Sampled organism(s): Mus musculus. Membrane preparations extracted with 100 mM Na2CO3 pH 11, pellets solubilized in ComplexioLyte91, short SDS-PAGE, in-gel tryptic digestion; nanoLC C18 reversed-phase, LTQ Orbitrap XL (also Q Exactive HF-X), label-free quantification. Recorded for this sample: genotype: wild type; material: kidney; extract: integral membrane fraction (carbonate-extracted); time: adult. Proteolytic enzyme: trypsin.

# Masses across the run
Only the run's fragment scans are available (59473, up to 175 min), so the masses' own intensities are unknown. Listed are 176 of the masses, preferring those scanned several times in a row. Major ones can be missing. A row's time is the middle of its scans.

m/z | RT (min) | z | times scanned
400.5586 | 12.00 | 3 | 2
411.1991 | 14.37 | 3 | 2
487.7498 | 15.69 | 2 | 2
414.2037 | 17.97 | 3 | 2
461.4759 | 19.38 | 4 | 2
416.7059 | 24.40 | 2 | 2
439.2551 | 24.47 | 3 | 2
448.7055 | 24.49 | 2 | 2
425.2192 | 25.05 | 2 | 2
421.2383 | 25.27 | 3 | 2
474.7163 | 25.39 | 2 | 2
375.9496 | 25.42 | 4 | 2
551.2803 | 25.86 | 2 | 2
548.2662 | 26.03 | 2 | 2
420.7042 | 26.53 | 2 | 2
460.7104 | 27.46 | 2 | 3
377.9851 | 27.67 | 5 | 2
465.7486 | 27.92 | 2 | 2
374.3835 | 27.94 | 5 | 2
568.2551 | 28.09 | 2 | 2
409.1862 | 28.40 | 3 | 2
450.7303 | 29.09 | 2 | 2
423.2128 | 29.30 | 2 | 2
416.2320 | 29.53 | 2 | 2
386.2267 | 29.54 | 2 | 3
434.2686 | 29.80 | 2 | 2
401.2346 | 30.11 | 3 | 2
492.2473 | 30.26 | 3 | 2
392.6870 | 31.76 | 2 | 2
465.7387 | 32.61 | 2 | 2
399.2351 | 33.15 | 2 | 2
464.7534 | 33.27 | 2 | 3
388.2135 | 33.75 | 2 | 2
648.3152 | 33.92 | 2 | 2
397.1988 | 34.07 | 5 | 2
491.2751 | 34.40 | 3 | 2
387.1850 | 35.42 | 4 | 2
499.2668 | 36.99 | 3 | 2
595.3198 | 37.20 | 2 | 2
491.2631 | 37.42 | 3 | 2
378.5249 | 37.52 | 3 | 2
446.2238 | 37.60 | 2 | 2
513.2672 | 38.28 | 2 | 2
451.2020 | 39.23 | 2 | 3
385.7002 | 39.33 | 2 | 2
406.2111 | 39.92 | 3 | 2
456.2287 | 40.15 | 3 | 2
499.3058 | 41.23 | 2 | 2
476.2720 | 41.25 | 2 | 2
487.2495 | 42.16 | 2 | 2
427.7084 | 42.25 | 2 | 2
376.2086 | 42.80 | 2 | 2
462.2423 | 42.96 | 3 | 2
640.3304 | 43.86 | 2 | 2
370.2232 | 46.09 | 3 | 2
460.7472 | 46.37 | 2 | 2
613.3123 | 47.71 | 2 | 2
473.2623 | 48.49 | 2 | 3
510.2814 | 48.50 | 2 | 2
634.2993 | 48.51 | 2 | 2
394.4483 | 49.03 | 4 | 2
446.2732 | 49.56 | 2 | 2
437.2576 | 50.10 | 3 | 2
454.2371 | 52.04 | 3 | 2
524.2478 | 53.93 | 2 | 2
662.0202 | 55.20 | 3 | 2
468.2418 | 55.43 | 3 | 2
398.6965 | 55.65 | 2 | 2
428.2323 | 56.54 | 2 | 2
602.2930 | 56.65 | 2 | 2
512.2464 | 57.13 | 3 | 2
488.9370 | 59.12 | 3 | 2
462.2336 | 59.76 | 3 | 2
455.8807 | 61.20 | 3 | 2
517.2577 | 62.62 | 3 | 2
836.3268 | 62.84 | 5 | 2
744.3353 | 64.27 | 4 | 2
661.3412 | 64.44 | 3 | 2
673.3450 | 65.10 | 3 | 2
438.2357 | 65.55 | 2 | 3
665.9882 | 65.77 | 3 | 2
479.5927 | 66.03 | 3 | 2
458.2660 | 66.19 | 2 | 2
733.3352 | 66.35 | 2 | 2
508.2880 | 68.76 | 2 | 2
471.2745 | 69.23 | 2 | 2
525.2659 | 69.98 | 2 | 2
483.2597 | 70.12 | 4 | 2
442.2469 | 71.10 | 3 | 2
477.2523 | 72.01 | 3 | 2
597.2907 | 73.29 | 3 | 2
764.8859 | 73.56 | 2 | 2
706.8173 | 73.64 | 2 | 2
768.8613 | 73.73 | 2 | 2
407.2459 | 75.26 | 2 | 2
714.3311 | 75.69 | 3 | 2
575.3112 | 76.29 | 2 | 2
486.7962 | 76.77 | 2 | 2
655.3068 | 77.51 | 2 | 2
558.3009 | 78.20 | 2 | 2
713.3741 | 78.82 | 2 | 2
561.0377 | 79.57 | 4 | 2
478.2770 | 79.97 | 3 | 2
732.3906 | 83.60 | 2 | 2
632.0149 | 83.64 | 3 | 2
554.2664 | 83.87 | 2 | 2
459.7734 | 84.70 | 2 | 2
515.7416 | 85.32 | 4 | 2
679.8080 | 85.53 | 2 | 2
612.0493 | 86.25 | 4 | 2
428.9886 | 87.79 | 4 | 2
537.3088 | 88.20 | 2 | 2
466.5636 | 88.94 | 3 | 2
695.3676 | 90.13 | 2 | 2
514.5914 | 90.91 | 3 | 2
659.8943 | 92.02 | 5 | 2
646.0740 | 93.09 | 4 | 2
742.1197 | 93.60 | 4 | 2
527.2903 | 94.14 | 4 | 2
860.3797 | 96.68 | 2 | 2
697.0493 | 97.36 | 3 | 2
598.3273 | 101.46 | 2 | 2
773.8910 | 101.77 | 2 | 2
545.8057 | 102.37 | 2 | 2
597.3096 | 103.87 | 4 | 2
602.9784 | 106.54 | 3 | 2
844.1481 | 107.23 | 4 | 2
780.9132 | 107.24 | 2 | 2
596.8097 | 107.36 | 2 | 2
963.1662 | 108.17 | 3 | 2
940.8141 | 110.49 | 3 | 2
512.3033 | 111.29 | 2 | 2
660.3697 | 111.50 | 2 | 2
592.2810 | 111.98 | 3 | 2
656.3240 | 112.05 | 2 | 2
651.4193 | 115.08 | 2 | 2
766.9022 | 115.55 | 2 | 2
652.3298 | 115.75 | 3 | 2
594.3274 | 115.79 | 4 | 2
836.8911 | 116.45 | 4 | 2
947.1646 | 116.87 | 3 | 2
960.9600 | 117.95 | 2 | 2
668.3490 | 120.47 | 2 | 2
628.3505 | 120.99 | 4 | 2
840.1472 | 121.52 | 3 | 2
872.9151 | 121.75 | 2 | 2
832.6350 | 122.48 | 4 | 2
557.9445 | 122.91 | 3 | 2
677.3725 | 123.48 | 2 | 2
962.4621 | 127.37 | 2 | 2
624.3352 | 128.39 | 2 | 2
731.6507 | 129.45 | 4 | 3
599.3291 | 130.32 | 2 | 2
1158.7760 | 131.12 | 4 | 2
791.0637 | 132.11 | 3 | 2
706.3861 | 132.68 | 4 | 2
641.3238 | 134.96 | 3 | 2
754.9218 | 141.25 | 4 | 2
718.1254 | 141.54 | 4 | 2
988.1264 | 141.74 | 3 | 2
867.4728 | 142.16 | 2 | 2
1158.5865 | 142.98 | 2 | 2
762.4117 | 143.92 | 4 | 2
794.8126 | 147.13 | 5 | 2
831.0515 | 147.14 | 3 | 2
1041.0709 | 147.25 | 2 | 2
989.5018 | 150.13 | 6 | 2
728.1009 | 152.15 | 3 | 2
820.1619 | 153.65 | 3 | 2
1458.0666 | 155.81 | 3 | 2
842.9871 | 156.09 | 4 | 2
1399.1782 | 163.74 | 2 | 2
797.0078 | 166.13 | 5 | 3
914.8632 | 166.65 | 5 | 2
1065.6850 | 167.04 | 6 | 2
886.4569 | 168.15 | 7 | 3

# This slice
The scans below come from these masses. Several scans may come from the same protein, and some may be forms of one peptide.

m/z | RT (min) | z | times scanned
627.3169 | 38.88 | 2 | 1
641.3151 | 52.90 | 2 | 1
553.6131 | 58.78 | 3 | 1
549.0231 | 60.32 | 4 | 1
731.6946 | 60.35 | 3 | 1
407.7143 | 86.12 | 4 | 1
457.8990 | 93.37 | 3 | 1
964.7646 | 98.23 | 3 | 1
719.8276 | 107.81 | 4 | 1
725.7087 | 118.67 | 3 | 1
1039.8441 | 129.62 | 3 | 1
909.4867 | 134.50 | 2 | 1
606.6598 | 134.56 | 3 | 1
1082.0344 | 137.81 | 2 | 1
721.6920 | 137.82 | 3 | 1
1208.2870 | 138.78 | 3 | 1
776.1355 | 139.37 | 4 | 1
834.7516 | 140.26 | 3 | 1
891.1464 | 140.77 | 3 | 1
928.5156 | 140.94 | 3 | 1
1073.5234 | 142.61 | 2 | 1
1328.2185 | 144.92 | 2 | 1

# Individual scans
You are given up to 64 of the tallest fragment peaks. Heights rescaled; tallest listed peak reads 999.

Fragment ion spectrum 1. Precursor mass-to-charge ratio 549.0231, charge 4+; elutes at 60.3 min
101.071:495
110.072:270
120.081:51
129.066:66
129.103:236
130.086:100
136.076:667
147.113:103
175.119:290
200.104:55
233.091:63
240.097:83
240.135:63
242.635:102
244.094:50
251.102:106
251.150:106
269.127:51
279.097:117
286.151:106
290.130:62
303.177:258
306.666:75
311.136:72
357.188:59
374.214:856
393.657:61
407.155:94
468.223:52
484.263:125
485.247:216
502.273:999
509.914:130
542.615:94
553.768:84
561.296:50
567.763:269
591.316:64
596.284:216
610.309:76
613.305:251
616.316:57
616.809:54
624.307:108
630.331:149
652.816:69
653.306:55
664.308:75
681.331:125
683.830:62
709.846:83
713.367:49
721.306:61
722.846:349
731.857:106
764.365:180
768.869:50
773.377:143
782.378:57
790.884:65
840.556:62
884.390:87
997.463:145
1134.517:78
Peak annotations:
m/z 101.071: Q immonium
m/z 110.072: H immonium
m/z 136.076: Y immonium
m/z 175.119: y1
m/z 200.104: QA internal
m/z 244.094: DQ internal
m/z 251.102: a2
m/z 251.150: LH internal
m/z 279.097: b2
m/z 286.151: y2-NH3
m/z 303.177: y2
m/z 357.188: y3-NH3
m/z 374.214: y3
m/z 407.155: b3
m/z 484.263: y4-H2O
m/z 485.247: y4-NH3
m/z 502.273: y4
m/z 567.763: b9^2+
m/z 613.305: y5-NH3
m/z 624.307: b10^2+
m/z 630.331: y5
m/z 652.816: b11^2+
m/z 681.331: b12^2+
m/z 713.367: y6-H2O
m/z 722.846: b13-H2O^2+
m/z 731.857: b13^2+
m/z 773.377: b14-H2O^2+
m/z 782.378: b14^2+
m/z 997.463: b8
m/z 1134.517: b9
Proposed sequence: YDQKEGYLHIGGTTQQAQR
ID confidence: high, 99%
Alternative assignments: none close

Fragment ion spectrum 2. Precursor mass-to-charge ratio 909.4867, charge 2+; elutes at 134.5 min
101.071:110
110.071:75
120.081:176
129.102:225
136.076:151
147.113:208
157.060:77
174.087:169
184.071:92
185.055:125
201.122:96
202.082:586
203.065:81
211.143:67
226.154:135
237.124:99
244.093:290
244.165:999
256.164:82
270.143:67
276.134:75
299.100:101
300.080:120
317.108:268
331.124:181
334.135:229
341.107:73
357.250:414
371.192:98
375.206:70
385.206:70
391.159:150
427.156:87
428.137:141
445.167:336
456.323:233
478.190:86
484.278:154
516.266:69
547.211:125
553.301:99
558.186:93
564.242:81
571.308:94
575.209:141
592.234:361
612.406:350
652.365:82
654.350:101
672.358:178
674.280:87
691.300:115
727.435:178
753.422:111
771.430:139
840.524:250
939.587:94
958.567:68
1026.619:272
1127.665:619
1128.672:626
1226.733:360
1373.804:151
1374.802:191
Peak annotations:
m/z 101.071: Q immonium
m/z 120.081: F immonium
m/z 129.102: y1-H2O
m/z 147.113: y1
m/z 174.087: a2
m/z 184.071: b2-H2O
m/z 185.055: b2-NH3
m/z 201.122: VT internal
m/z 202.082: b2
m/z 203.065: SD internal
m/z 211.143: LP internal
m/z 226.154: y2-H2O
m/z 244.093: DQ internal
m/z 244.165: y2
m/z 256.164: GVV internal
m/z 276.134: QF internal
m/z 299.100: b3-H2O
m/z 300.080: b3-NH3
m/z 317.108: b3
m/z 331.124: SDQ internal
m/z 357.250: y3
m/z 371.192: DGVV internal
m/z 385.206: VLDG internal
m/z 391.159: DQF internal
m/z 427.156: b4-H2O
m/z 428.137: b4-NH3
m/z 445.167: b4
m/z 478.190: SDQF internal
m/z 564.242: a5
m/z 575.209: b5-NH3
m/z 592.234: b5
m/z 612.406: y6
m/z 674.280: b6-NH3
m/z 691.300: b6
m/z 727.435: y7
m/z 840.524: y8
m/z 939.587: y9
m/z 1026.619: y10
m/z 1127.665: y11
m/z 1128.672: y11 isotope
m/z 1226.733: y12
m/z 1373.804: y13
m/z 1374.802: y13 isotope
Proposed sequence: NSDQFVTSVLDGVVLPK
ID confidence: high, 99%
Alternative assignments: none close

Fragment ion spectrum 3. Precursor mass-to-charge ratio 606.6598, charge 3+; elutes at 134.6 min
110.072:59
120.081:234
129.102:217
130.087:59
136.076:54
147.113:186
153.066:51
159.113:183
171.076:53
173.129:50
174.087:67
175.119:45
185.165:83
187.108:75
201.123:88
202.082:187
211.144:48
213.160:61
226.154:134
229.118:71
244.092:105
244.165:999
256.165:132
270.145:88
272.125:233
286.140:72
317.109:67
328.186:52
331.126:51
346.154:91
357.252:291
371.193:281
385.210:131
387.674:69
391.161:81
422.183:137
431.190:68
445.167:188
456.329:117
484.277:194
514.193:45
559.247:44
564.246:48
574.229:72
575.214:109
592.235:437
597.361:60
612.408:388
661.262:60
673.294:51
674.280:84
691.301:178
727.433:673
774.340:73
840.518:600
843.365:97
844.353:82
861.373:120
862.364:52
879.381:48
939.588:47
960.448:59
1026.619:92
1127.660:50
Same neutral mass as scan 2, at another charge and at about the same time. The peaks in common include that scan's y2, y3, y6, y7, y8, y9, y10 and y11.
Peak annotations:
m/z 120.081: F immonium
m/z 129.102: y1-H2O
m/z 130.087: y1-NH3
m/z 147.113: y1
m/z 159.113: SV-CO internal
m/z 173.129: VT-CO internal
m/z 174.087: a2
m/z 185.165: VL-CO internal
m/z 187.108: SV internal
m/z 201.123: VT internal
m/z 202.082: b2
m/z 211.144: LP internal
m/z 213.160: VL internal
m/z 226.154: y2-H2O
m/z 229.118: LD internal
m/z 244.092: DQ internal
m/z 244.165: y2
m/z 256.165: GVV internal
m/z 272.125: DGV internal
m/z 286.140: LDG internal
m/z 317.109: b3
m/z 328.186: VLD internal
m/z 331.126: SDQ internal
m/z 357.252: y3
m/z 371.193: DGVV internal
m/z 385.210: VLDG internal
m/z 391.161: DQF internal
m/z 445.167: b4
m/z 574.229: b5-H2O
m/z 575.214: b5-NH3
m/z 592.235: b5
m/z 612.408: y6
m/z 673.294: b6-H2O
m/z 674.280: b6-NH3
m/z 691.301: b6
m/z 727.433: y7
m/z 774.340: b7-H2O
m/z 840.518: y8
m/z 861.373: b8-H2O
m/z 862.364: b8-NH3
m/z 879.381: b8
m/z 939.588: y9
m/z 960.448: b9-H2O
m/z 1026.619: y10
m/z 1127.660: y11
Proposed sequence: NSDQFVTSVLDGVVLPK
ID confidence: high, 99%
Alternative assignments: none close

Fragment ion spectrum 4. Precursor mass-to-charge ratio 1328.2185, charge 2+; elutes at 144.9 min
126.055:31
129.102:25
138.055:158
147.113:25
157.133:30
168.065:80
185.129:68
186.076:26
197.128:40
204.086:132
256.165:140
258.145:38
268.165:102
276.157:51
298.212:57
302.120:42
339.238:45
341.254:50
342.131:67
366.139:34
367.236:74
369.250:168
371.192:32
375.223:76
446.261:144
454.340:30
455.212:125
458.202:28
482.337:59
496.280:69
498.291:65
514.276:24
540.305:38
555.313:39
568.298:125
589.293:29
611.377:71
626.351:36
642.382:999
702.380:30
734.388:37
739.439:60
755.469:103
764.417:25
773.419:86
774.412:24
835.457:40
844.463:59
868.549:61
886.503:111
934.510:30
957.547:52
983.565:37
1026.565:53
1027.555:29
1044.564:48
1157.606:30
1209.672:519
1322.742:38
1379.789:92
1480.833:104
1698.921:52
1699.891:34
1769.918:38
Peak annotations:
m/z 129.102: y1-H2O
m/z 147.113: y1
m/z 157.133: a2
m/z 185.129: b2
m/z 197.128: PV internal
m/z 256.165: b3
m/z 258.145: y2-H2O
m/z 268.165: GIP internal
m/z 276.157: y2
m/z 298.212: IAL internal
m/z 341.254: a4
m/z 342.131: PED internal
m/z 367.236: PVAV internal
m/z 369.250: b4
m/z 371.192: LEQ internal
m/z 375.223: y3
m/z 446.261: y4
m/z 454.340: a5
m/z 455.212: IPED internal
m/z 482.337: b5
m/z 496.280: PVAVE internal
m/z 568.298: PEDII internal
m/z 611.377: b6
m/z 642.382: y6
m/z 739.439: b7
m/z 755.469: y7
m/z 868.549: y8
m/z 886.503: b8
m/z 957.547: b9
m/z 983.565: y9
m/z 1026.565: b10-H2O
m/z 1027.555: b10-NH3
m/z 1044.564: b10
m/z 1157.606: b11-H2O
m/z 1209.672: y11
m/z 1322.742: y12
m/z 1379.789: y13
m/z 1480.833: y14
m/z 1698.921: y16
m/z 1769.918: y17
Proposed sequence: AIALLEQFASMTGIPEDIIPVAVEK
ID confidence: high, 99%
Alternative assignments: none close

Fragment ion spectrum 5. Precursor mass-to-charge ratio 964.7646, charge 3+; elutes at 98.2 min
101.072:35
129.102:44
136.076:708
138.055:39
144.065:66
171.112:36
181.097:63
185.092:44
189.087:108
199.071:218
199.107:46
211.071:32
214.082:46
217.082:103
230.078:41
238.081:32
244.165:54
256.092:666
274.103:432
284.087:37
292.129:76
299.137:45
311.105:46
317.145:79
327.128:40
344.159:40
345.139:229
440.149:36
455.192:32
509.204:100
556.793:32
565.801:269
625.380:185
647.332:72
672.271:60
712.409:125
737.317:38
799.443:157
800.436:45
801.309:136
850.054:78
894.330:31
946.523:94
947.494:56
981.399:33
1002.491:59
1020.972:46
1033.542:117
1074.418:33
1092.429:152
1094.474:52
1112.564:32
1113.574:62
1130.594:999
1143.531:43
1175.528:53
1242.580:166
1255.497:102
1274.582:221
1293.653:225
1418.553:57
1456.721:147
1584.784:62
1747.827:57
Peak annotations:
m/z 101.072: Q immonium
m/z 129.102: y1-H2O
m/z 136.076: Y immonium
m/z 171.112: PT-CO internal
m/z 181.097: PT-H2O internal
m/z 185.092: PS internal
m/z 189.087: a2
m/z 199.071: b2-H2O
m/z 199.107: PT internal
m/z 217.082: b2
m/z 244.165: y2
m/z 256.092: b3-H2O
m/z 274.103: b3
m/z 292.129: YQ internal
m/z 311.105: YM[Oxidation] internal
m/z 317.145: a4
m/z 327.128: b4-H2O
m/z 345.139: b4
m/z 440.149: M[Oxidation]YE internal
m/z 455.192: YQY internal
m/z 509.204: PTYM[Oxidation] internal
m/z 556.793: y10-H2O^2+
m/z 565.801: y10^2+
m/z 625.380: y5
m/z 647.332: y11^2+
m/z 672.271: PTYM[Oxidation]Y internal
m/z 712.409: y6
m/z 799.443: y7
m/z 801.309: PTYM[Oxidation]YE internal
m/z 1033.542: y9
m/z 1113.574: y10-NH3
m/z 1130.594: y10
m/z 1143.531: y18-CH4SO^2+
m/z 1175.528: y18^2+
m/z 1242.580: y20-CH4SO^2+
m/z 1274.582: y20^2+
m/z 1293.653: y11
m/z 1418.553: b12-H2O
m/z 1456.721: y12
m/z 1584.784: y13
m/z 1747.827: y14
Proposed sequence: DTGAPTYM[Oxidation]YEYQYYPSFSSPQRPK
ID confidence: high, 99%
Alternative assignments: none close

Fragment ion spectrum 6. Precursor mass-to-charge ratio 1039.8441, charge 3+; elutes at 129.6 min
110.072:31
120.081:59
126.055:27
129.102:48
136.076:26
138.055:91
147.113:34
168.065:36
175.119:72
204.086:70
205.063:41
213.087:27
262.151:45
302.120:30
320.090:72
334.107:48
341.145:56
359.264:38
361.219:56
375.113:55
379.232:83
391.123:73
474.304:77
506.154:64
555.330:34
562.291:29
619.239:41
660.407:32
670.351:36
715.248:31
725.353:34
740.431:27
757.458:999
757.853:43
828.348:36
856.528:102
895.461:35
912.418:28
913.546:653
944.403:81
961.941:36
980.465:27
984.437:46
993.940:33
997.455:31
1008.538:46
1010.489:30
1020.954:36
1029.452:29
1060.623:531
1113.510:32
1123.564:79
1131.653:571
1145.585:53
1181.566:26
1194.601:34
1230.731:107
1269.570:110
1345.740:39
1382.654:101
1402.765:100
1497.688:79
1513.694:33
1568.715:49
Peak annotations:
m/z 120.081: F immonium
m/z 175.119: y1
m/z 205.063: M[Oxidation]G internal
m/z 213.087: DP internal
m/z 262.151: y2
m/z 320.090: M[Oxidation]GD internal
m/z 334.107: DAM[Oxidation] internal
m/z 341.145: PDQ internal
m/z 361.219: y3
m/z 375.113: b4
m/z 379.232: y7^2+
m/z 474.304: y4
m/z 660.407: y6
m/z 715.248: b7
m/z 740.431: y7-NH3
m/z 757.458: y7
m/z 828.348: b8
m/z 856.528: y8
m/z 913.546: y9
m/z 944.403: b18^2+
m/z 984.437: b9
m/z 993.940: b19^2+
m/z 1020.954: b20-NH3^2+
m/z 1029.452: b20^2+
m/z 1060.623: y10
m/z 1131.653: y11
m/z 1145.585: y22^2+
m/z 1230.731: y12
m/z 1269.570: b12
m/z 1345.740: y13
m/z 1382.654: b13
m/z 1402.765: y14
m/z 1497.688: b14
m/z 1568.715: b15
Proposed sequence: GSDDPDQIREGVLDAM[Oxidation]GDVAFGVPSVIVSR
ID confidence: high, 99%
Alternative assignments: none close

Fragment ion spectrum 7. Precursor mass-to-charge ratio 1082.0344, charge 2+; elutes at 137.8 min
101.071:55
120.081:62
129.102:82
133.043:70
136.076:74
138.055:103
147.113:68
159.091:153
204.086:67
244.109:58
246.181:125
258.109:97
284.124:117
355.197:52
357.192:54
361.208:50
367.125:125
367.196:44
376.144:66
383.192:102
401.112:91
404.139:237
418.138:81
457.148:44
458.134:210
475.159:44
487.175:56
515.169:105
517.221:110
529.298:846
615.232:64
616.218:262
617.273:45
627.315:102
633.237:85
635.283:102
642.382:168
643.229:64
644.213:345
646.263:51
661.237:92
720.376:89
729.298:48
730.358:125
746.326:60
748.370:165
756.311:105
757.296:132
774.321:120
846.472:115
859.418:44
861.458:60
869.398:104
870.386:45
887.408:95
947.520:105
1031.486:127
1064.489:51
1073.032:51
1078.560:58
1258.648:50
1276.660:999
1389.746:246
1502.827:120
Peak annotations:
m/z 101.071: a1
m/z 120.081: F immonium
m/z 129.102: y1-H2O
m/z 133.043: C(cam) immonium
m/z 147.113: y1
m/z 159.091: W immonium
m/z 244.109: GW internal
m/z 246.181: y2
m/z 258.109: b2
m/z 284.124: PAD internal
m/z 357.192: GWL internal
m/z 361.208: y3
m/z 383.192: PADV internal
m/z 401.112: b3-NH3
m/z 404.139: C[Carbamidomethyl]GW internal
m/z 418.138: b3
m/z 457.148: b4-H2O
m/z 458.134: b4-NH3
m/z 475.159: b4
m/z 517.221: C[Carbamidomethyl]GWL internal
m/z 529.298: y5
m/z 635.283: PTMTGF internal
m/z 642.382: y6
m/z 643.229: b5-H2O
m/z 644.213: b5-NH3
m/z 661.237: b5
m/z 746.326: a6
m/z 756.311: b6-H2O
m/z 757.296: b6-NH3
m/z 774.321: b6
m/z 846.472: y8
m/z 859.418: a7
m/z 869.398: b7-H2O
m/z 870.386: b7-NH3
m/z 887.408: b7
m/z 947.520: y9
m/z 1073.032: precursor-H2O^2+
m/z 1078.560: y10
m/z 1258.648: y12-H2O
m/z 1276.660: y12
m/z 1389.746: y13
m/z 1502.827: y14
Proposed sequence: QEC[Carbamidomethyl]GWLLPTMTGFLPADVK
ID confidence: high, 99%
Alternative assignments: none close

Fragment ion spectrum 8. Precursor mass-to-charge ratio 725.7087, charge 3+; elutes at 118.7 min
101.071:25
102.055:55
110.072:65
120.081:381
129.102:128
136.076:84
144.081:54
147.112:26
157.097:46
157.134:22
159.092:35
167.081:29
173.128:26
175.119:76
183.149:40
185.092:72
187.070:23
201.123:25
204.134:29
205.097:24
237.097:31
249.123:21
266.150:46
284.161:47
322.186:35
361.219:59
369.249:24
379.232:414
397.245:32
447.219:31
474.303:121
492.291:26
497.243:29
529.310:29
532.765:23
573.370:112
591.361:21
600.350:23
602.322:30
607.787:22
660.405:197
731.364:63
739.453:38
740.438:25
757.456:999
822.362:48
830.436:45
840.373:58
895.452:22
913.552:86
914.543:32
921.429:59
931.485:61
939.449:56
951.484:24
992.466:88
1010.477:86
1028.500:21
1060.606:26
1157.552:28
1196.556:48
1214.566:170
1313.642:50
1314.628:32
Peak annotations:
m/z 102.055: E immonium
m/z 120.081: F immonium
m/z 129.102: GV-CO internal
m/z 157.097: GV internal
m/z 167.081: PS-H2O internal
m/z 175.119: y1
m/z 185.092: PS internal
m/z 187.070: b1
m/z 205.097: FG internal
m/z 266.150: VPS-H2O internal
m/z 284.161: VPS internal
m/z 361.219: y3
m/z 379.232: y7^2+
m/z 397.245: PSVI internal
m/z 474.303: y4
m/z 573.370: y5
m/z 660.405: y6
m/z 739.453: y7-H2O
m/z 740.438: y7-NH3
m/z 757.456: y7
m/z 913.552: y9
m/z 1060.606: y10
Proposed sequence: [Carbamidomethyl]-EGVLDAMGDVAFGVPSVIVSR
ID confidence: very low, 30%
Alternative assignments: something else (medium, 70%)

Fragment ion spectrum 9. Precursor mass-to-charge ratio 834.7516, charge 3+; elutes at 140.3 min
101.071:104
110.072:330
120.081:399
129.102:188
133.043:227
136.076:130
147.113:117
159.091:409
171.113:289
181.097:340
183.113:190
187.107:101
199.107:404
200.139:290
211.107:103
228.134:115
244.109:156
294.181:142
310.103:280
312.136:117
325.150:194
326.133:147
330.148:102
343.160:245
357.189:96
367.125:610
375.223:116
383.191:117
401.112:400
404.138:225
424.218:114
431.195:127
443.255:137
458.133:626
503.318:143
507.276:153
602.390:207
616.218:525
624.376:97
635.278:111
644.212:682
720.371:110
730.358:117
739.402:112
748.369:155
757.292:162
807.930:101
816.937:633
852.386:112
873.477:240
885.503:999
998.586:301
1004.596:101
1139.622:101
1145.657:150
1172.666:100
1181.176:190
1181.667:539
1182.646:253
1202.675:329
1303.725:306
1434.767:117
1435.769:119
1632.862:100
Peak annotations:
m/z 101.071: Q immonium
m/z 120.081: F immonium
m/z 129.102: y1-H2O
m/z 133.043: C(cam) immonium
m/z 147.113: y1
m/z 159.091: W immonium
m/z 171.113: PT-CO internal
m/z 181.097: PT-H2O internal
m/z 199.107: PT internal
m/z 244.109: GW internal
m/z 312.136: PTM-H2O internal
m/z 330.148: PTM internal
m/z 357.189: GWL internal
m/z 375.223: y3
m/z 383.191: PADV internal
m/z 401.112: b3
m/z 404.138: C[Carbamidomethyl]GW internal
m/z 431.195: PTMT internal
m/z 443.255: y8^2+
m/z 458.133: b4
m/z 503.318: y4
m/z 602.390: y5
m/z 616.218: a5
m/z 644.212: b5
m/z 757.292: b6
m/z 807.930: y15-H2O^2+
m/z 816.937: y15^2+
m/z 873.477: y16^2+
m/z 885.503: y8
m/z 998.586: y9
m/z 1145.657: y10
m/z 1202.675: y11
m/z 1303.725: y12
m/z 1434.767: y13
m/z 1435.769: y13 isotope
m/z 1632.862: y15
Proposed sequence: [Gln->pyro-Glu]-QEC[Carbamidomethyl]GWLLPTMTGFLPADVKLDK
ID confidence: high, 99%
Alternative assignments: none close

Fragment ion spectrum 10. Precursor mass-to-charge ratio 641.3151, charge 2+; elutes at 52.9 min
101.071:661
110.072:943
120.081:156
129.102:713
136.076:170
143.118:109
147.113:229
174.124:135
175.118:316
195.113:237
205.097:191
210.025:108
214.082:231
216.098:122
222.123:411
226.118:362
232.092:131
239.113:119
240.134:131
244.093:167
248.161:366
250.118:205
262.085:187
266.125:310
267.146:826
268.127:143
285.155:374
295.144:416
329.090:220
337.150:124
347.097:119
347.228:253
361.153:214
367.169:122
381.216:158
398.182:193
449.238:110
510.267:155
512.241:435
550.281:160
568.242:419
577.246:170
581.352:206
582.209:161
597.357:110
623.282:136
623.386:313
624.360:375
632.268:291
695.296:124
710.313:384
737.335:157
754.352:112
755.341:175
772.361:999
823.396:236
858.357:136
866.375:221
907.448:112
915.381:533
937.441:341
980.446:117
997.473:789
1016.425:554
Peak annotations: none made
Proposed sequence: unidentified

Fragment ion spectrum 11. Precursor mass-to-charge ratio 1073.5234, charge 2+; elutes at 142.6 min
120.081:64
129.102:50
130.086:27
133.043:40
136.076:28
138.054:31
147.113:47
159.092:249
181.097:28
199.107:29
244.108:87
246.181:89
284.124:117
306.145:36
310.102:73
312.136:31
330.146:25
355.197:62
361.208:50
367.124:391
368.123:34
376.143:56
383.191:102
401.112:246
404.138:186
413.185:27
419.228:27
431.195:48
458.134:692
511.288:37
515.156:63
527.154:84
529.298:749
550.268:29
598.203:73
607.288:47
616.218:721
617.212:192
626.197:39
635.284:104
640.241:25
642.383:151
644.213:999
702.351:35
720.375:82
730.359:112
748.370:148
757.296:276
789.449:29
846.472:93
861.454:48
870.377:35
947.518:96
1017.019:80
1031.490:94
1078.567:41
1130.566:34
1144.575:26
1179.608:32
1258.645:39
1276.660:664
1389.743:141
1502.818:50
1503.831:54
Against scan 7, the neutral mass is about 17.02 Da lighter. Shared peaks include scan 7's y5, y6, y8, y9, y10, y12, y13 and y14. Moved by the same mass: scan 7's b3 to 401.112, b4 to 458.134, b5 to 644.213, b6 to 757.296, b7 to 870.377.
Peak annotations:
m/z 120.081: F immonium
m/z 129.102: y1-H2O
m/z 130.086: y1-NH3
m/z 133.043: C(cam) immonium
m/z 147.113: y1
m/z 159.092: W immonium
m/z 181.097: PT-H2O internal
m/z 199.107: PT internal
m/z 244.108: GW internal
m/z 246.181: y2
m/z 284.124: PAD internal
m/z 306.145: TGF internal
m/z 312.136: PTM-H2O internal
m/z 330.146: PTM internal
m/z 361.208: y3
m/z 383.191: PADV internal
m/z 401.112: b3
m/z 404.138: C[Carbamidomethyl]GW internal
m/z 419.228: TGFL internal
m/z 431.195: PTMT internal
m/z 458.134: b4
m/z 511.288: y5-H2O
m/z 529.298: y5
m/z 616.218: a5
m/z 626.197: b5-H2O
m/z 635.284: PTMTGF internal
m/z 642.383: y6
m/z 644.213: b5
m/z 757.296: b6
m/z 789.449: y7
m/z 846.472: y8
m/z 870.377: b7
m/z 947.518: y9
m/z 1078.567: y10
m/z 1179.608: y11
m/z 1258.645: y12-H2O
m/z 1276.660: y12
m/z 1389.743: y13
m/z 1502.818: y14
m/z 1503.831: y14 isotope
Proposed sequence: [Gln->pyro-Glu]-QEC[Carbamidomethyl]GWLLPTMTGFLPADVK
ID confidence: high, 99%
Alternative assignments: none close

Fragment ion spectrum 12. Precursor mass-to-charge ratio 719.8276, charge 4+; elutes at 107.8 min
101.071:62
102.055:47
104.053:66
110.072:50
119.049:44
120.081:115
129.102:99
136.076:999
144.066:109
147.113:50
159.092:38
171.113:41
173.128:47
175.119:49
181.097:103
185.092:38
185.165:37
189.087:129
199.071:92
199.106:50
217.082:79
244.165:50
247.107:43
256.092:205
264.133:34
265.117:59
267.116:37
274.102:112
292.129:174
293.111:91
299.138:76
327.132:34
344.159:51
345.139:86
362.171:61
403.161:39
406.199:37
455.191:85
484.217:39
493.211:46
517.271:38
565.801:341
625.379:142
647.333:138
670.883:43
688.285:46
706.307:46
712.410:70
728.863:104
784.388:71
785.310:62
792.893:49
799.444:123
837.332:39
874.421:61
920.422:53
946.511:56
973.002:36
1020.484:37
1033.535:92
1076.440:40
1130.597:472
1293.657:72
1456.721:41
Against scan 5, this peptide measures about 15.99 Da lighter. Recurring here: that scan's y6, y7, y9, y10, y10^2+, y11, y11^2+ and y12.
Peak annotations:
m/z 101.071: Q immonium
m/z 102.055: E immonium
m/z 104.053: M immonium
m/z 120.081: F immonium
m/z 129.102: y1-H2O
m/z 136.076: Y immonium
m/z 147.113: y1
m/z 171.113: PT-CO internal
m/z 181.097: PT-H2O internal
m/z 185.092: PS internal
m/z 189.087: a2
m/z 199.071: b2-H2O
m/z 199.106: PT internal
m/z 217.082: b2
m/z 244.165: y2
m/z 247.107: TY-H2O internal
m/z 256.092: b3-H2O
m/z 264.133: YQ-CO internal
m/z 265.117: TY internal
m/z 274.102: b3
m/z 292.129: YQ internal
m/z 293.111: YE internal
m/z 327.132: b4-H2O
m/z 344.159: PTY-H2O internal
m/z 345.139: b4
m/z 362.171: PTY internal
m/z 455.191: YQY internal
m/z 493.211: PTYM internal
m/z 517.271: y9^2+
m/z 565.801: y10^2+
m/z 625.379: y5
m/z 647.333: y11^2+
m/z 706.307: b7
m/z 712.410: y6
m/z 728.863: y12^2+
m/z 784.388: y13-NH3^2+
m/z 792.893: y13^2+
m/z 799.444: y7
m/z 874.421: y14^2+
m/z 946.511: y8
m/z 1020.484: y16^2+
m/z 1033.535: y9
m/z 1130.597: y10
m/z 1293.657: y11
m/z 1456.721: y12
Proposed sequence: DTGAPTYMYEYQYYPSFSSPQRPK
ID confidence: high, 99%
Alternative assignments: none close

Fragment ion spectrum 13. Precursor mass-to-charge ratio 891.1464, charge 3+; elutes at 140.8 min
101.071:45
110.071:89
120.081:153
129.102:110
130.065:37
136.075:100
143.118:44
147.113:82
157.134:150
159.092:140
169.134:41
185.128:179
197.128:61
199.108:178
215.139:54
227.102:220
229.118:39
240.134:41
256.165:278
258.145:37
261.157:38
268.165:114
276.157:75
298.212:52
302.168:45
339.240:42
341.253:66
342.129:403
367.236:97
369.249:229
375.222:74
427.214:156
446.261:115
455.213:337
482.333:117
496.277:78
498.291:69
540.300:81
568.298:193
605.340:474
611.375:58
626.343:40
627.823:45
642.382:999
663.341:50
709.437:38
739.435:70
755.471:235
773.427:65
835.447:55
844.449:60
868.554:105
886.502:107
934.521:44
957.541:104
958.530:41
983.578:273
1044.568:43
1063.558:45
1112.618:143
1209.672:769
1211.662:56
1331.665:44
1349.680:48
Relative to scan 4, the neutral mass is about 15.99 Da heavier. The peaks in common include that scan's y2, y3, y4, y6, y7, y8, y9 and y11.
Peak annotations:
m/z 101.071: Q immonium
m/z 120.081: F immonium
m/z 129.102: y1-H2O
m/z 147.113: y1
m/z 157.134: a2
m/z 169.134: PV-CO internal
m/z 185.128: b2
m/z 197.128: PV internal
m/z 199.108: PE-CO internal
m/z 227.102: PE internal
m/z 229.118: DI internal
m/z 256.165: b3
m/z 258.145: y2-H2O
m/z 268.165: GIP internal
m/z 276.157: y2
m/z 298.212: IAL internal
m/z 341.253: a4
m/z 342.129: PED internal
m/z 367.236: PVAV internal
m/z 369.249: b4
m/z 375.222: y3
m/z 446.261: y4
m/z 455.213: IPED internal
m/z 482.333: b5
m/z 496.277: PVAVE internal
m/z 568.298: PEDII internal
m/z 605.340: y11^2+
m/z 611.375: b6
m/z 642.382: y6
m/z 739.435: b7
m/z 755.471: y7
m/z 868.554: y8
m/z 886.502: b8
m/z 957.541: b9
m/z 983.578: y9
m/z 1044.568: b10
m/z 1112.618: y10
m/z 1209.672: y11
m/z 1331.665: b13-H2O
m/z 1349.680: b13
Proposed sequence: AIALLEQFASM[Oxidation]TGIPEDIIPVAVEK
ID confidence: high, 99%
Alternative assignments: none close

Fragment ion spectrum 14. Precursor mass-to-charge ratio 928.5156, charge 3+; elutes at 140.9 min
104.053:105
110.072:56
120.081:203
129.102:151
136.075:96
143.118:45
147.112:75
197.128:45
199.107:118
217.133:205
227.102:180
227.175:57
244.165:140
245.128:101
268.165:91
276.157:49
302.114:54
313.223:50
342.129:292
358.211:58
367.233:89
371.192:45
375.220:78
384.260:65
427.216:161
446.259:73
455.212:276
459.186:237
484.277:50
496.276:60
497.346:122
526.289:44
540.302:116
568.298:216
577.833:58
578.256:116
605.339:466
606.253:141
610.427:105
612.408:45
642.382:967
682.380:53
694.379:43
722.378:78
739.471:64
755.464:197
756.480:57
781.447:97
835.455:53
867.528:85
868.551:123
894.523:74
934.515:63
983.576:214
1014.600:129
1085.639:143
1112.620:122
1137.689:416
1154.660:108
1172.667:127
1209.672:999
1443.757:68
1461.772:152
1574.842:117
Compared with scan 4, this peptide measures about 128.10 Da heavier. Recurring here: scan 4's y2, y3, y4, y6, y7, y8, y9 and y11. Moved by the same mass: that scan's b2 to 313.223 (b3 here), b3 to 384.260 (b4 here), b4 to 497.346 (b5 here), b5 to 610.427 (b6 here), b6 to 739.471 (b7 here).
Peak annotations:
m/z 104.053: M immonium
m/z 120.081: F immonium
m/z 129.102: y1-H2O
m/z 147.112: y1
m/z 197.128: PV internal
m/z 199.107: PE-CO internal
m/z 227.102: PE internal
m/z 227.175: LL internal
m/z 268.165: GIP internal
m/z 276.157: y2
m/z 313.223: b3
m/z 342.129: PED internal
m/z 367.233: b4-NH3
m/z 371.192: LEQ internal
m/z 375.220: y3
m/z 384.260: b4
m/z 446.259: y4
m/z 455.212: IPED internal
m/z 484.277: LLEQ internal
m/z 496.276: PVAVE internal
m/z 497.346: b5
m/z 568.298: PEDII internal
m/z 577.833: b11-H2O^2+
m/z 605.339: y11^2+
m/z 610.427: b6
m/z 642.382: y6
m/z 722.378: b14-H2O^2+
m/z 739.471: b7
m/z 755.464: y7
m/z 867.528: b8
m/z 868.551: y8
m/z 983.576: y9
m/z 1014.600: b9
m/z 1085.639: b10
m/z 1112.620: y10
m/z 1154.660: b11-H2O
m/z 1172.667: b11
m/z 1209.672: y11
m/z 1443.757: b14-H2O
m/z 1461.772: b14
m/z 1574.842: b15
Proposed sequence: KAIALLEQFASMTGIPEDIIPVAVEK
ID confidence: high, 99%
Alternative assignments: none close

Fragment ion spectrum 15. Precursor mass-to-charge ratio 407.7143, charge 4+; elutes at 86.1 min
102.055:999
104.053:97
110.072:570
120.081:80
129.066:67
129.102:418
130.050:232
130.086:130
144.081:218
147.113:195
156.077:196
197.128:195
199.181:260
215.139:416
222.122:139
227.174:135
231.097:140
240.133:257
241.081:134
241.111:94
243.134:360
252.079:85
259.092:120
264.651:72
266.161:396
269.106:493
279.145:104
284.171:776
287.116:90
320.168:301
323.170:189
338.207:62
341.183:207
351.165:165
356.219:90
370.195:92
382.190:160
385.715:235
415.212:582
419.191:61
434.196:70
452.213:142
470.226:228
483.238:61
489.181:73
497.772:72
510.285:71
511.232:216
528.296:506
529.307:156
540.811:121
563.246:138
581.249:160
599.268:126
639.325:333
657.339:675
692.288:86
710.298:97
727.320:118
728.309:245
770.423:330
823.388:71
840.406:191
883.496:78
Peak annotations:
m/z 102.055: E immonium
m/z 104.053: M immonium
m/z 110.072: H immonium
m/z 120.081: b2-H2O^2+
m/z 129.102: y1-H2O
m/z 130.086: y1-NH3
m/z 147.113: y1
m/z 199.181: LL-CO internal
m/z 215.139: EL-CO internal
m/z 227.174: LL internal
m/z 231.097: TE internal
m/z 240.133: b2-NH3
m/z 241.081: EE-H2O internal
m/z 241.111: MH-CO internal
m/z 243.134: EL internal
m/z 259.092: EE internal
m/z 264.651: y4^2+
m/z 266.161: y2-H2O
m/z 269.106: MH internal
m/z 284.171: y2
m/z 320.168: y5-H2O^2+
m/z 338.207: ELL-H2O internal
m/z 341.183: b3-NH3
m/z 356.219: ELL internal
m/z 382.190: IMH internal
m/z 385.715: y6^2+
m/z 415.212: y3
m/z 470.226: b4-NH3
m/z 489.181: TEEE internal
m/z 497.772: y8-H2O^2+
m/z 510.285: y4-H2O
m/z 511.232: EIMH internal
m/z 528.296: y4
m/z 599.268: b5-NH3
m/z 639.325: y5-H2O
m/z 657.339: y5
m/z 727.320: b6-H2O
m/z 728.309: b6-NH3
m/z 770.423: y6
m/z 840.406: b7-H2O
Proposed sequence: QKTEEELLEIMHK
ID confidence: high, 99%
Alternative assignments: none close

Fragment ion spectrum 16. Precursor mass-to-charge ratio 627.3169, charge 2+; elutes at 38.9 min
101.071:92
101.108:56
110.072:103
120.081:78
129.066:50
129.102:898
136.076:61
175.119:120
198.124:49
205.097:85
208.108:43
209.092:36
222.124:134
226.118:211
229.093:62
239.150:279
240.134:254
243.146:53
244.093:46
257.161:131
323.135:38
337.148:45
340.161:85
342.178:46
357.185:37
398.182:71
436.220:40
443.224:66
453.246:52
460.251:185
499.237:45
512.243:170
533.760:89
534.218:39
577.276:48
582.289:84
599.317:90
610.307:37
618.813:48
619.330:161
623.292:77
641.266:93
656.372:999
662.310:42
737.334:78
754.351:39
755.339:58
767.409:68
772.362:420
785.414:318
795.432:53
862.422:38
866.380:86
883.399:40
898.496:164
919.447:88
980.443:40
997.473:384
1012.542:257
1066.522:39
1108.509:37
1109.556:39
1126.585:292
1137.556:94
Peak annotations:
m/z 101.071: Q immonium
m/z 101.108: a1
m/z 110.072: H immonium
m/z 136.076: Y immonium
m/z 239.150: b2-H2O
m/z 240.134: b2-NH3
m/z 257.161: b2
m/z 398.182: PYH internal
m/z 499.237: y8^2+
m/z 512.243: y4
m/z 623.292: PQPYH internal
m/z 641.266: PYHNE internal
m/z 737.334: PQPYHN internal
m/z 754.351: y6-H2O
m/z 755.339: y6-NH3
m/z 772.362: y6
m/z 862.422: b7-NH3
m/z 883.399: y7-NH3
m/z 980.443: y8-NH3
m/z 997.473: y8
m/z 1108.509: y9-NH3
Proposed sequence: KQPQPYHNEL
ID confidence: fairly high, 90%
Alternative assignments: none close
Probably co-isolated: KNNLEPVPSTR, 2+, precursor 627.84. Ions: y1 175.119, b2 243.146, y4 460.251, b5 599.317, y6 656.372, y7 785.414, b7 795.432, y8 898.496, y9 1012.542, y10 1126.585

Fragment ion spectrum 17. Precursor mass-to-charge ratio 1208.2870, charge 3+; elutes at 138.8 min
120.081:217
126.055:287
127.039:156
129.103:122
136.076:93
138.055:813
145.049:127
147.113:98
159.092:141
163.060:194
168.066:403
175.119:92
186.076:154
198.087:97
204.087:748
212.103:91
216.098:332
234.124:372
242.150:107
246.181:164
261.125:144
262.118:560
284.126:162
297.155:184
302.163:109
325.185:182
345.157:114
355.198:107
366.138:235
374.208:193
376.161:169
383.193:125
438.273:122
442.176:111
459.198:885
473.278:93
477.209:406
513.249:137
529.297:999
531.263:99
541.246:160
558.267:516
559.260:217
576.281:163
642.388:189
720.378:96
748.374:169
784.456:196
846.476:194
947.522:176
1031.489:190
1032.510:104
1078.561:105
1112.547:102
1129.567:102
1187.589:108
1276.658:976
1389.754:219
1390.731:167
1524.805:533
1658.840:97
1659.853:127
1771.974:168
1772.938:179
Compared with scan 7, the neutral mass is about 1459.78 Da heavier. The peaks in common include scan 7's y2, y5, y6, y8, y9, y10, y12 and y13.
Peak annotations:
m/z 120.081: F immonium
m/z 129.103: y1-H2O
m/z 136.076: Y immonium
m/z 147.113: y1
m/z 159.092: W immonium
m/z 198.087: NT-H2O internal
m/z 216.098: NT internal
m/z 234.124: a2
m/z 246.181: y2
m/z 261.125: PY internal
m/z 262.118: b2
m/z 284.126: PAD internal
m/z 374.208: PYI internal
m/z 376.161: b3
m/z 383.193: PADV internal
m/z 459.198: b4-H2O
m/z 473.278: VPYI internal
m/z 477.209: b4
m/z 529.297: y5
m/z 531.263: y10-NH3^2+
m/z 558.267: b5-H2O
m/z 576.281: b5
m/z 642.388: y6
m/z 846.476: y8
m/z 947.522: y9
m/z 1078.561: y10
m/z 1276.658: y12
m/z 1389.754: y13
Proposed sequence: NFNTVPYIVGINKQEC[Carbamidomethyl]GWLLPTMTGFLPADVK
ID confidence: fairly high, 90%
Alternative assignments: none close

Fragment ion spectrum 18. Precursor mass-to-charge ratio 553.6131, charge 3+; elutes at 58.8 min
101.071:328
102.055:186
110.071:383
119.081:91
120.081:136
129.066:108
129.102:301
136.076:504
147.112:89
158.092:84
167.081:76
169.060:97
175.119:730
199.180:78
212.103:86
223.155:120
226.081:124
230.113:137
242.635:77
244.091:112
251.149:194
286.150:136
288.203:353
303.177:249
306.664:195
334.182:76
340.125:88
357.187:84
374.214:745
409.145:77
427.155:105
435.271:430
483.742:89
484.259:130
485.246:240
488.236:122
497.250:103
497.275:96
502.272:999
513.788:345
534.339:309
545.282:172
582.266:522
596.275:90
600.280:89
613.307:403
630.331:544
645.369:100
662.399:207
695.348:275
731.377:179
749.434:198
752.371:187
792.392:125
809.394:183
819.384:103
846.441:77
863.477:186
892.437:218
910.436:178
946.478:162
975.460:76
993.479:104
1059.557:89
Against scan 1, the neutral mass is about 534.25 Da lighter. The peaks in common include scan 1's y1, y2, y3, y4 and y5. Shifted by that mass, divided by the ion's charge: that scan's b9 to 600.280 (b5 here), b10^2+ to 357.187 (b6^2+ here).
Peak annotations:
m/z 101.071: Q immonium
m/z 102.055: a1
m/z 110.071: H immonium
m/z 136.076: Y immonium
m/z 158.092: y1-NH3
m/z 169.060: b2-H2O
m/z 175.119: y1
m/z 212.103: TQ-H2O internal
m/z 223.155: LH-CO internal
m/z 230.113: TQ internal
m/z 251.149: LH internal
m/z 286.150: y2-NH3
m/z 303.177: y2
m/z 357.187: b6^2+
m/z 374.214: y3
m/z 484.259: y4-H2O
m/z 485.246: y4-NH3
m/z 502.272: y4
m/z 582.266: b5-H2O
m/z 600.280: b5
m/z 613.307: y5-NH3
m/z 630.331: y5
m/z 695.348: b6-H2O
m/z 731.377: y6
m/z 752.371: b7-H2O
m/z 809.394: b8-H2O
m/z 910.436: b9-H2O
m/z 946.478: y9
m/z 1059.557: y10
Proposed sequence: EGYLHIGGTTQQAQR
ID confidence: high, 99%
Alternative assignments: none close

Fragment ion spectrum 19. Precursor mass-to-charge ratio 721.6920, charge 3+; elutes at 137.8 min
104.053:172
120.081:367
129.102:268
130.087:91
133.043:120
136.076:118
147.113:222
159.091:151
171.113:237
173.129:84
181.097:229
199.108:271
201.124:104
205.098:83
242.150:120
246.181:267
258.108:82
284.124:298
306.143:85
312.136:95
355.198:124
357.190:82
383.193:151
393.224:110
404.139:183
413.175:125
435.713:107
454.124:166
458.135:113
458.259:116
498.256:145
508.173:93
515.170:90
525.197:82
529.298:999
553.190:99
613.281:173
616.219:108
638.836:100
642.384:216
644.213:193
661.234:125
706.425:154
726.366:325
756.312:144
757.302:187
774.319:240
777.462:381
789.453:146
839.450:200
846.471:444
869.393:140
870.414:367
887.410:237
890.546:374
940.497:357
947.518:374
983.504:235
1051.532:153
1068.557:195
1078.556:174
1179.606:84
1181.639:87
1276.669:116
Same neutral mass as scan 7, at another charge and at about the same time. Recurring here: that scan's y1, y2, y5, y6, y8, y9, y10 and y12.
Peak annotations:
m/z 104.053: M immonium
m/z 120.081: F immonium
m/z 129.102: y1-H2O
m/z 130.087: y1-NH3
m/z 133.043: C(cam) immonium
m/z 147.113: y1
m/z 159.091: W immonium
m/z 171.113: PT-CO internal
m/z 181.097: PT-H2O internal
m/z 199.108: PT internal
m/z 205.098: GF internal
m/z 246.181: y2
m/z 258.108: b2
m/z 284.124: PAD internal
m/z 306.143: TGF internal
m/z 357.190: GWL internal
m/z 383.193: PADV internal
m/z 404.139: C[Carbamidomethyl]GW internal
m/z 458.135: b4-NH3
m/z 529.298: y5
m/z 638.836: y12^2+
m/z 642.384: y6
m/z 644.213: b5-NH3
m/z 661.234: b5
m/z 756.312: b6-H2O
m/z 757.302: b6-NH3
m/z 774.319: b6
m/z 789.453: y7
m/z 846.471: y8
m/z 869.393: b7-H2O
m/z 887.410: b7
m/z 947.518: y9
m/z 1078.556: y10
m/z 1179.606: y11
m/z 1276.669: y12
Proposed sequence: QEC[Carbamidomethyl]GWLLPTMTGFLPADVK
ID confidence: high, 99%
Alternative assignments: none close
Probably co-isolated: LSKEPAEDILQTLLDSTYK, 3+, precursor 722.05. Ions: b2 201.124, b4 458.259, y4 498.256, y5 613.281, y6 726.366, y7 839.450, b8 870.414, y8 940.497, b9 983.504, y9 1068.557, y10 1181.639

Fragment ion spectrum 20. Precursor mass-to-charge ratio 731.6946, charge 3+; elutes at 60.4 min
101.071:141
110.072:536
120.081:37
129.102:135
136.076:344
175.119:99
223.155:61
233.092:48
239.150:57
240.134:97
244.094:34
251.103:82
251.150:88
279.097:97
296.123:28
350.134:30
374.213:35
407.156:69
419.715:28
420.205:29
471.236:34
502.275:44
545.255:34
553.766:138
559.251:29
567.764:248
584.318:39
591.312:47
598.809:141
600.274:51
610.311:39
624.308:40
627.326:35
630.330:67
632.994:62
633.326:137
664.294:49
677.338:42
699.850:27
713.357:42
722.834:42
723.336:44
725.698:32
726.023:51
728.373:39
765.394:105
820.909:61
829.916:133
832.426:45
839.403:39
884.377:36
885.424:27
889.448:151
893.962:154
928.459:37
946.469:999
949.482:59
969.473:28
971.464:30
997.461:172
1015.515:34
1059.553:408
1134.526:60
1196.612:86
Same neutral mass as scan 1, at another charge and at about the same time. The peaks in common include that scan's b8, b9, b9^2+, b10^2+, y1, y3, y4 and y5.
Peak annotations:
m/z 101.071: Q immonium
m/z 110.072: H immonium
m/z 136.076: Y immonium
m/z 175.119: y1
m/z 223.155: LH-CO internal
m/z 244.094: DQ internal
m/z 251.103: a2
m/z 251.150: LH internal
m/z 279.097: b2
m/z 350.134: EGY internal
m/z 374.213: y3
m/z 407.156: b3
m/z 471.236: GYLH internal
m/z 502.275: y4
m/z 559.251: b9-NH3^2+
m/z 567.764: b9^2+
m/z 598.809: y11^2+
m/z 624.308: b10^2+
m/z 630.330: y5
m/z 664.294: b5
m/z 677.338: y18^3+
m/z 723.336: b13-NH3^2+
m/z 726.023: precursor-NH3^3+
m/z 728.373: y13-NH3^2+
m/z 765.394: y14^2+
m/z 820.909: y15-H2O^2+
m/z 829.916: y15^2+
m/z 832.426: y7
m/z 884.377: b7
m/z 889.448: y8
m/z 893.962: y16^2+
m/z 928.459: y9-H2O
m/z 946.469: y9
m/z 949.482: y17-NH3^2+
m/z 969.473: a8
m/z 997.461: b8
m/z 1059.553: y10
m/z 1134.526: b9
m/z 1196.612: y11
Proposed sequence: YDQKEGYLHIGGTTQQAQR
ID confidence: high, 99%
Alternative assignments: none close

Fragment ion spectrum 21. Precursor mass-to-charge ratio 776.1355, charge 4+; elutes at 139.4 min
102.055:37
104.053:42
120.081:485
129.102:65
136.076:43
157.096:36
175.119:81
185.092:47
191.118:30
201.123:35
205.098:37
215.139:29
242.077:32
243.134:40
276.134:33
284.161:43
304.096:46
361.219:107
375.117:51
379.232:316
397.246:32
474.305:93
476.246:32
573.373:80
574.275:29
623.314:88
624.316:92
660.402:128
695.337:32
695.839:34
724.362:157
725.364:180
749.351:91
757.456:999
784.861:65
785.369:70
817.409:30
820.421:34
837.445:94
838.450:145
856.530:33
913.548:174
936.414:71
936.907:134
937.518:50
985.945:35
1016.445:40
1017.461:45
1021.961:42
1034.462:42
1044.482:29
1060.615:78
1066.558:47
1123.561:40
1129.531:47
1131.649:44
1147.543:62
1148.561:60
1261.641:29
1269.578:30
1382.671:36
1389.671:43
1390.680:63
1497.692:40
Compared with scan 6, this peptide measures about 16.00 Da lighter. The peaks in common include scan 6's y4, y6, y7, y7^2+, y8, y9, y10 and y11. Shifted by that mass, divided by the ion's charge: scan 6's b18^2+ to 936.414, b19^2+ to 985.945.
Peak annotations:
m/z 102.055: E immonium
m/z 104.053: M immonium
m/z 120.081: F immonium
m/z 129.102: GV-CO internal
m/z 157.096: GV internal
m/z 175.119: y1
m/z 185.092: PS internal
m/z 205.098: FG internal
m/z 242.077: b3-H2O
m/z 276.134: AFG internal
m/z 284.161: VPS internal
m/z 304.096: MGD internal
m/z 361.219: y3
m/z 375.117: b4
m/z 379.232: y7^2+
m/z 397.246: PSVI internal
m/z 474.305: y4
m/z 573.373: y5
m/z 660.402: y6
m/z 749.351: b14^2+
m/z 757.456: y7
m/z 784.861: b15^2+
m/z 785.369: b15^2+ isotope
m/z 856.530: y8
m/z 913.548: y9
m/z 936.414: b18^2+
m/z 936.907: b18^2+ isotope
m/z 985.945: b19^2+
m/z 1060.615: y10
m/z 1131.649: y11
m/z 1269.578: b12
m/z 1382.671: b13
m/z 1497.692: b14
Proposed sequence: GSDDPDQIREGVLDAMGDVAFGVPSVIVSR
ID confidence: high, 99%
Alternative assignments: none close
Probably co-isolated: ENDIERFELLEVLTFDSVR, 3+, precursor 775.40. Ions: y4 476.246, y5 623.314, y6 724.362, y7 837.445

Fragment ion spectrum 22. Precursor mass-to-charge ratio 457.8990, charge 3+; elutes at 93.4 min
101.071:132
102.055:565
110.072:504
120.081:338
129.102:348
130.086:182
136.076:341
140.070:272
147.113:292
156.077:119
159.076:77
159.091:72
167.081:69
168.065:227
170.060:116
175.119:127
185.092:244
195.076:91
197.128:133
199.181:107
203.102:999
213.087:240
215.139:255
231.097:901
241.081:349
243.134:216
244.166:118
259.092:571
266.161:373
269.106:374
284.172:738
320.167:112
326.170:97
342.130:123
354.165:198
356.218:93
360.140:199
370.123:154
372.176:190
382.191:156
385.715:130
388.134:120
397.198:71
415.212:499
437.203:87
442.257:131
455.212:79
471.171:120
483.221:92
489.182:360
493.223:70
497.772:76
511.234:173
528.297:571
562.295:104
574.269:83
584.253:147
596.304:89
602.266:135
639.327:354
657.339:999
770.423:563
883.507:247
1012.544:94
Against scan 15, this peptide measures about 256.15 Da lighter. Recurring here: that scan's y1, y2, y3, y4, y5, y6 and y6^2+.
Peak annotations:
m/z 102.055: E immonium
m/z 110.072: H immonium
m/z 129.102: y1-H2O
m/z 130.086: y1-NH3
m/z 147.113: y1
m/z 203.102: a2
m/z 213.087: b2-H2O
m/z 215.139: EL-CO internal
m/z 231.097: b2
m/z 241.081: EE-H2O internal
m/z 243.134: EL internal
m/z 259.092: EE internal
m/z 266.161: y2-H2O
m/z 269.106: MH internal
m/z 284.172: y2
m/z 320.167: y5-H2O^2+
m/z 342.130: b3-H2O
m/z 354.165: EEL-H2O internal
m/z 356.218: ELL internal
m/z 360.140: b3
m/z 370.123: EEE-H2O internal
m/z 372.176: EEL internal
m/z 382.191: IMH internal
m/z 385.715: y6^2+
m/z 388.134: EEE internal
m/z 415.212: y3
m/z 442.257: y7^2+
m/z 471.171: b4-H2O
m/z 489.182: b4
m/z 497.772: y8-H2O^2+
m/z 511.234: EIMH internal
m/z 528.297: y4
m/z 562.295: y9-H2O^2+
m/z 574.269: a5
m/z 584.253: b5-H2O
m/z 602.266: b5
m/z 639.327: y5-H2O
m/z 657.339: y5
m/z 770.423: y6
m/z 883.507: y7
m/z 1012.544: y8
Proposed sequence: TEEELLEIMHK
ID confidence: high, 99%
Alternative assignments: none close

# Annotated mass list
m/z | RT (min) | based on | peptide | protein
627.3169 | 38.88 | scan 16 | KQPQPYHNEL | Ces1f
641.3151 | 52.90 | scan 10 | not assigned | -
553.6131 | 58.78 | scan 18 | EGYLHIGGTTQQAQR | Ces1f
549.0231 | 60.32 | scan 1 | YDQKEGYLHIGGTTQQAQR | Ces1f
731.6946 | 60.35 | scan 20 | YDQKEGYLHIGGTTQQAQR | Ces1f
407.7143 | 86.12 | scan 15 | QKTEEELLEIMHK | Ces1f
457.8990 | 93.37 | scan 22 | TEEELLEIMHK | Ces1f
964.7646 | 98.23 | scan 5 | DTGAPTYM[Oxidation]YEYQYYPSFSSPQRPK | Ces1f
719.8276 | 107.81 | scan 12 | DTGAPTYMYEYQYYPSFSSPQRPK | Ces1f
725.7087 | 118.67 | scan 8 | [Carbamidomethyl]-EGVLDAMGDVAFGVPSVIVSR (only a guess) | Ces1f, if the peptide is right
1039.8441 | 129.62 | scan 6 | GSDDPDQIREGVLDAM[Oxidation]GDVAFGVPSVIVSR | Ces1f
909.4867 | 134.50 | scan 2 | NSDQFVTSVLDGVVLPK | Ces1f
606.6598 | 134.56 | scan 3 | NSDQFVTSVLDGVVLPK | Ces1f
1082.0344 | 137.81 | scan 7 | QEC[Carbamidomethyl]GWLLPTMTGFLPADVK | Ces1f
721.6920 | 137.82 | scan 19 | QEC[Carbamidomethyl]GWLLPTMTGFLPADVK | Ces1f
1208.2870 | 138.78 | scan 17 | NFNTVPYIVGINKQEC[Carbamidomethyl]GWLLPTMTGFLPADVK | Ces1f
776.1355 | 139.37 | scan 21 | GSDDPDQIREGVLDAMGDVAFGVPSVIVSR | Ces1f
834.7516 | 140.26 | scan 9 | [Gln->pyro-Glu]-QEC[Carbamidomethyl]GWLLPTMTGFLPADVKLDK | Ces1f
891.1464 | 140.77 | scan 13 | AIALLEQFASM[Oxidation]TGIPEDIIPVAVEK | Ces1f
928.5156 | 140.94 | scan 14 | KAIALLEQFASMTGIPEDIIPVAVEK | Ces1f
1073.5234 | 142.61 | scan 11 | [Gln->pyro-Glu]-QEC[Carbamidomethyl]GWLLPTMTGFLPADVK | Ces1f
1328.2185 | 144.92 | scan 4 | AIALLEQFASMTGIPEDIIPVAVEK | Ces1f

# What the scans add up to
- Scans 1, 2, 3, 4, 5, 6, 7, 9, 11, 12, 13, 14, 15, 16, 17, 18, 19, 20, 21 and 22: 13 peptides of Carboxylesterase 1F (Ces1f, Q91WU0). These scans cover residues 287-299, 313-329, 339-373, 375-400, 404-433, 437-460, 518-536 and 552-561 of its 561 residues. Scan 8 may belong here too.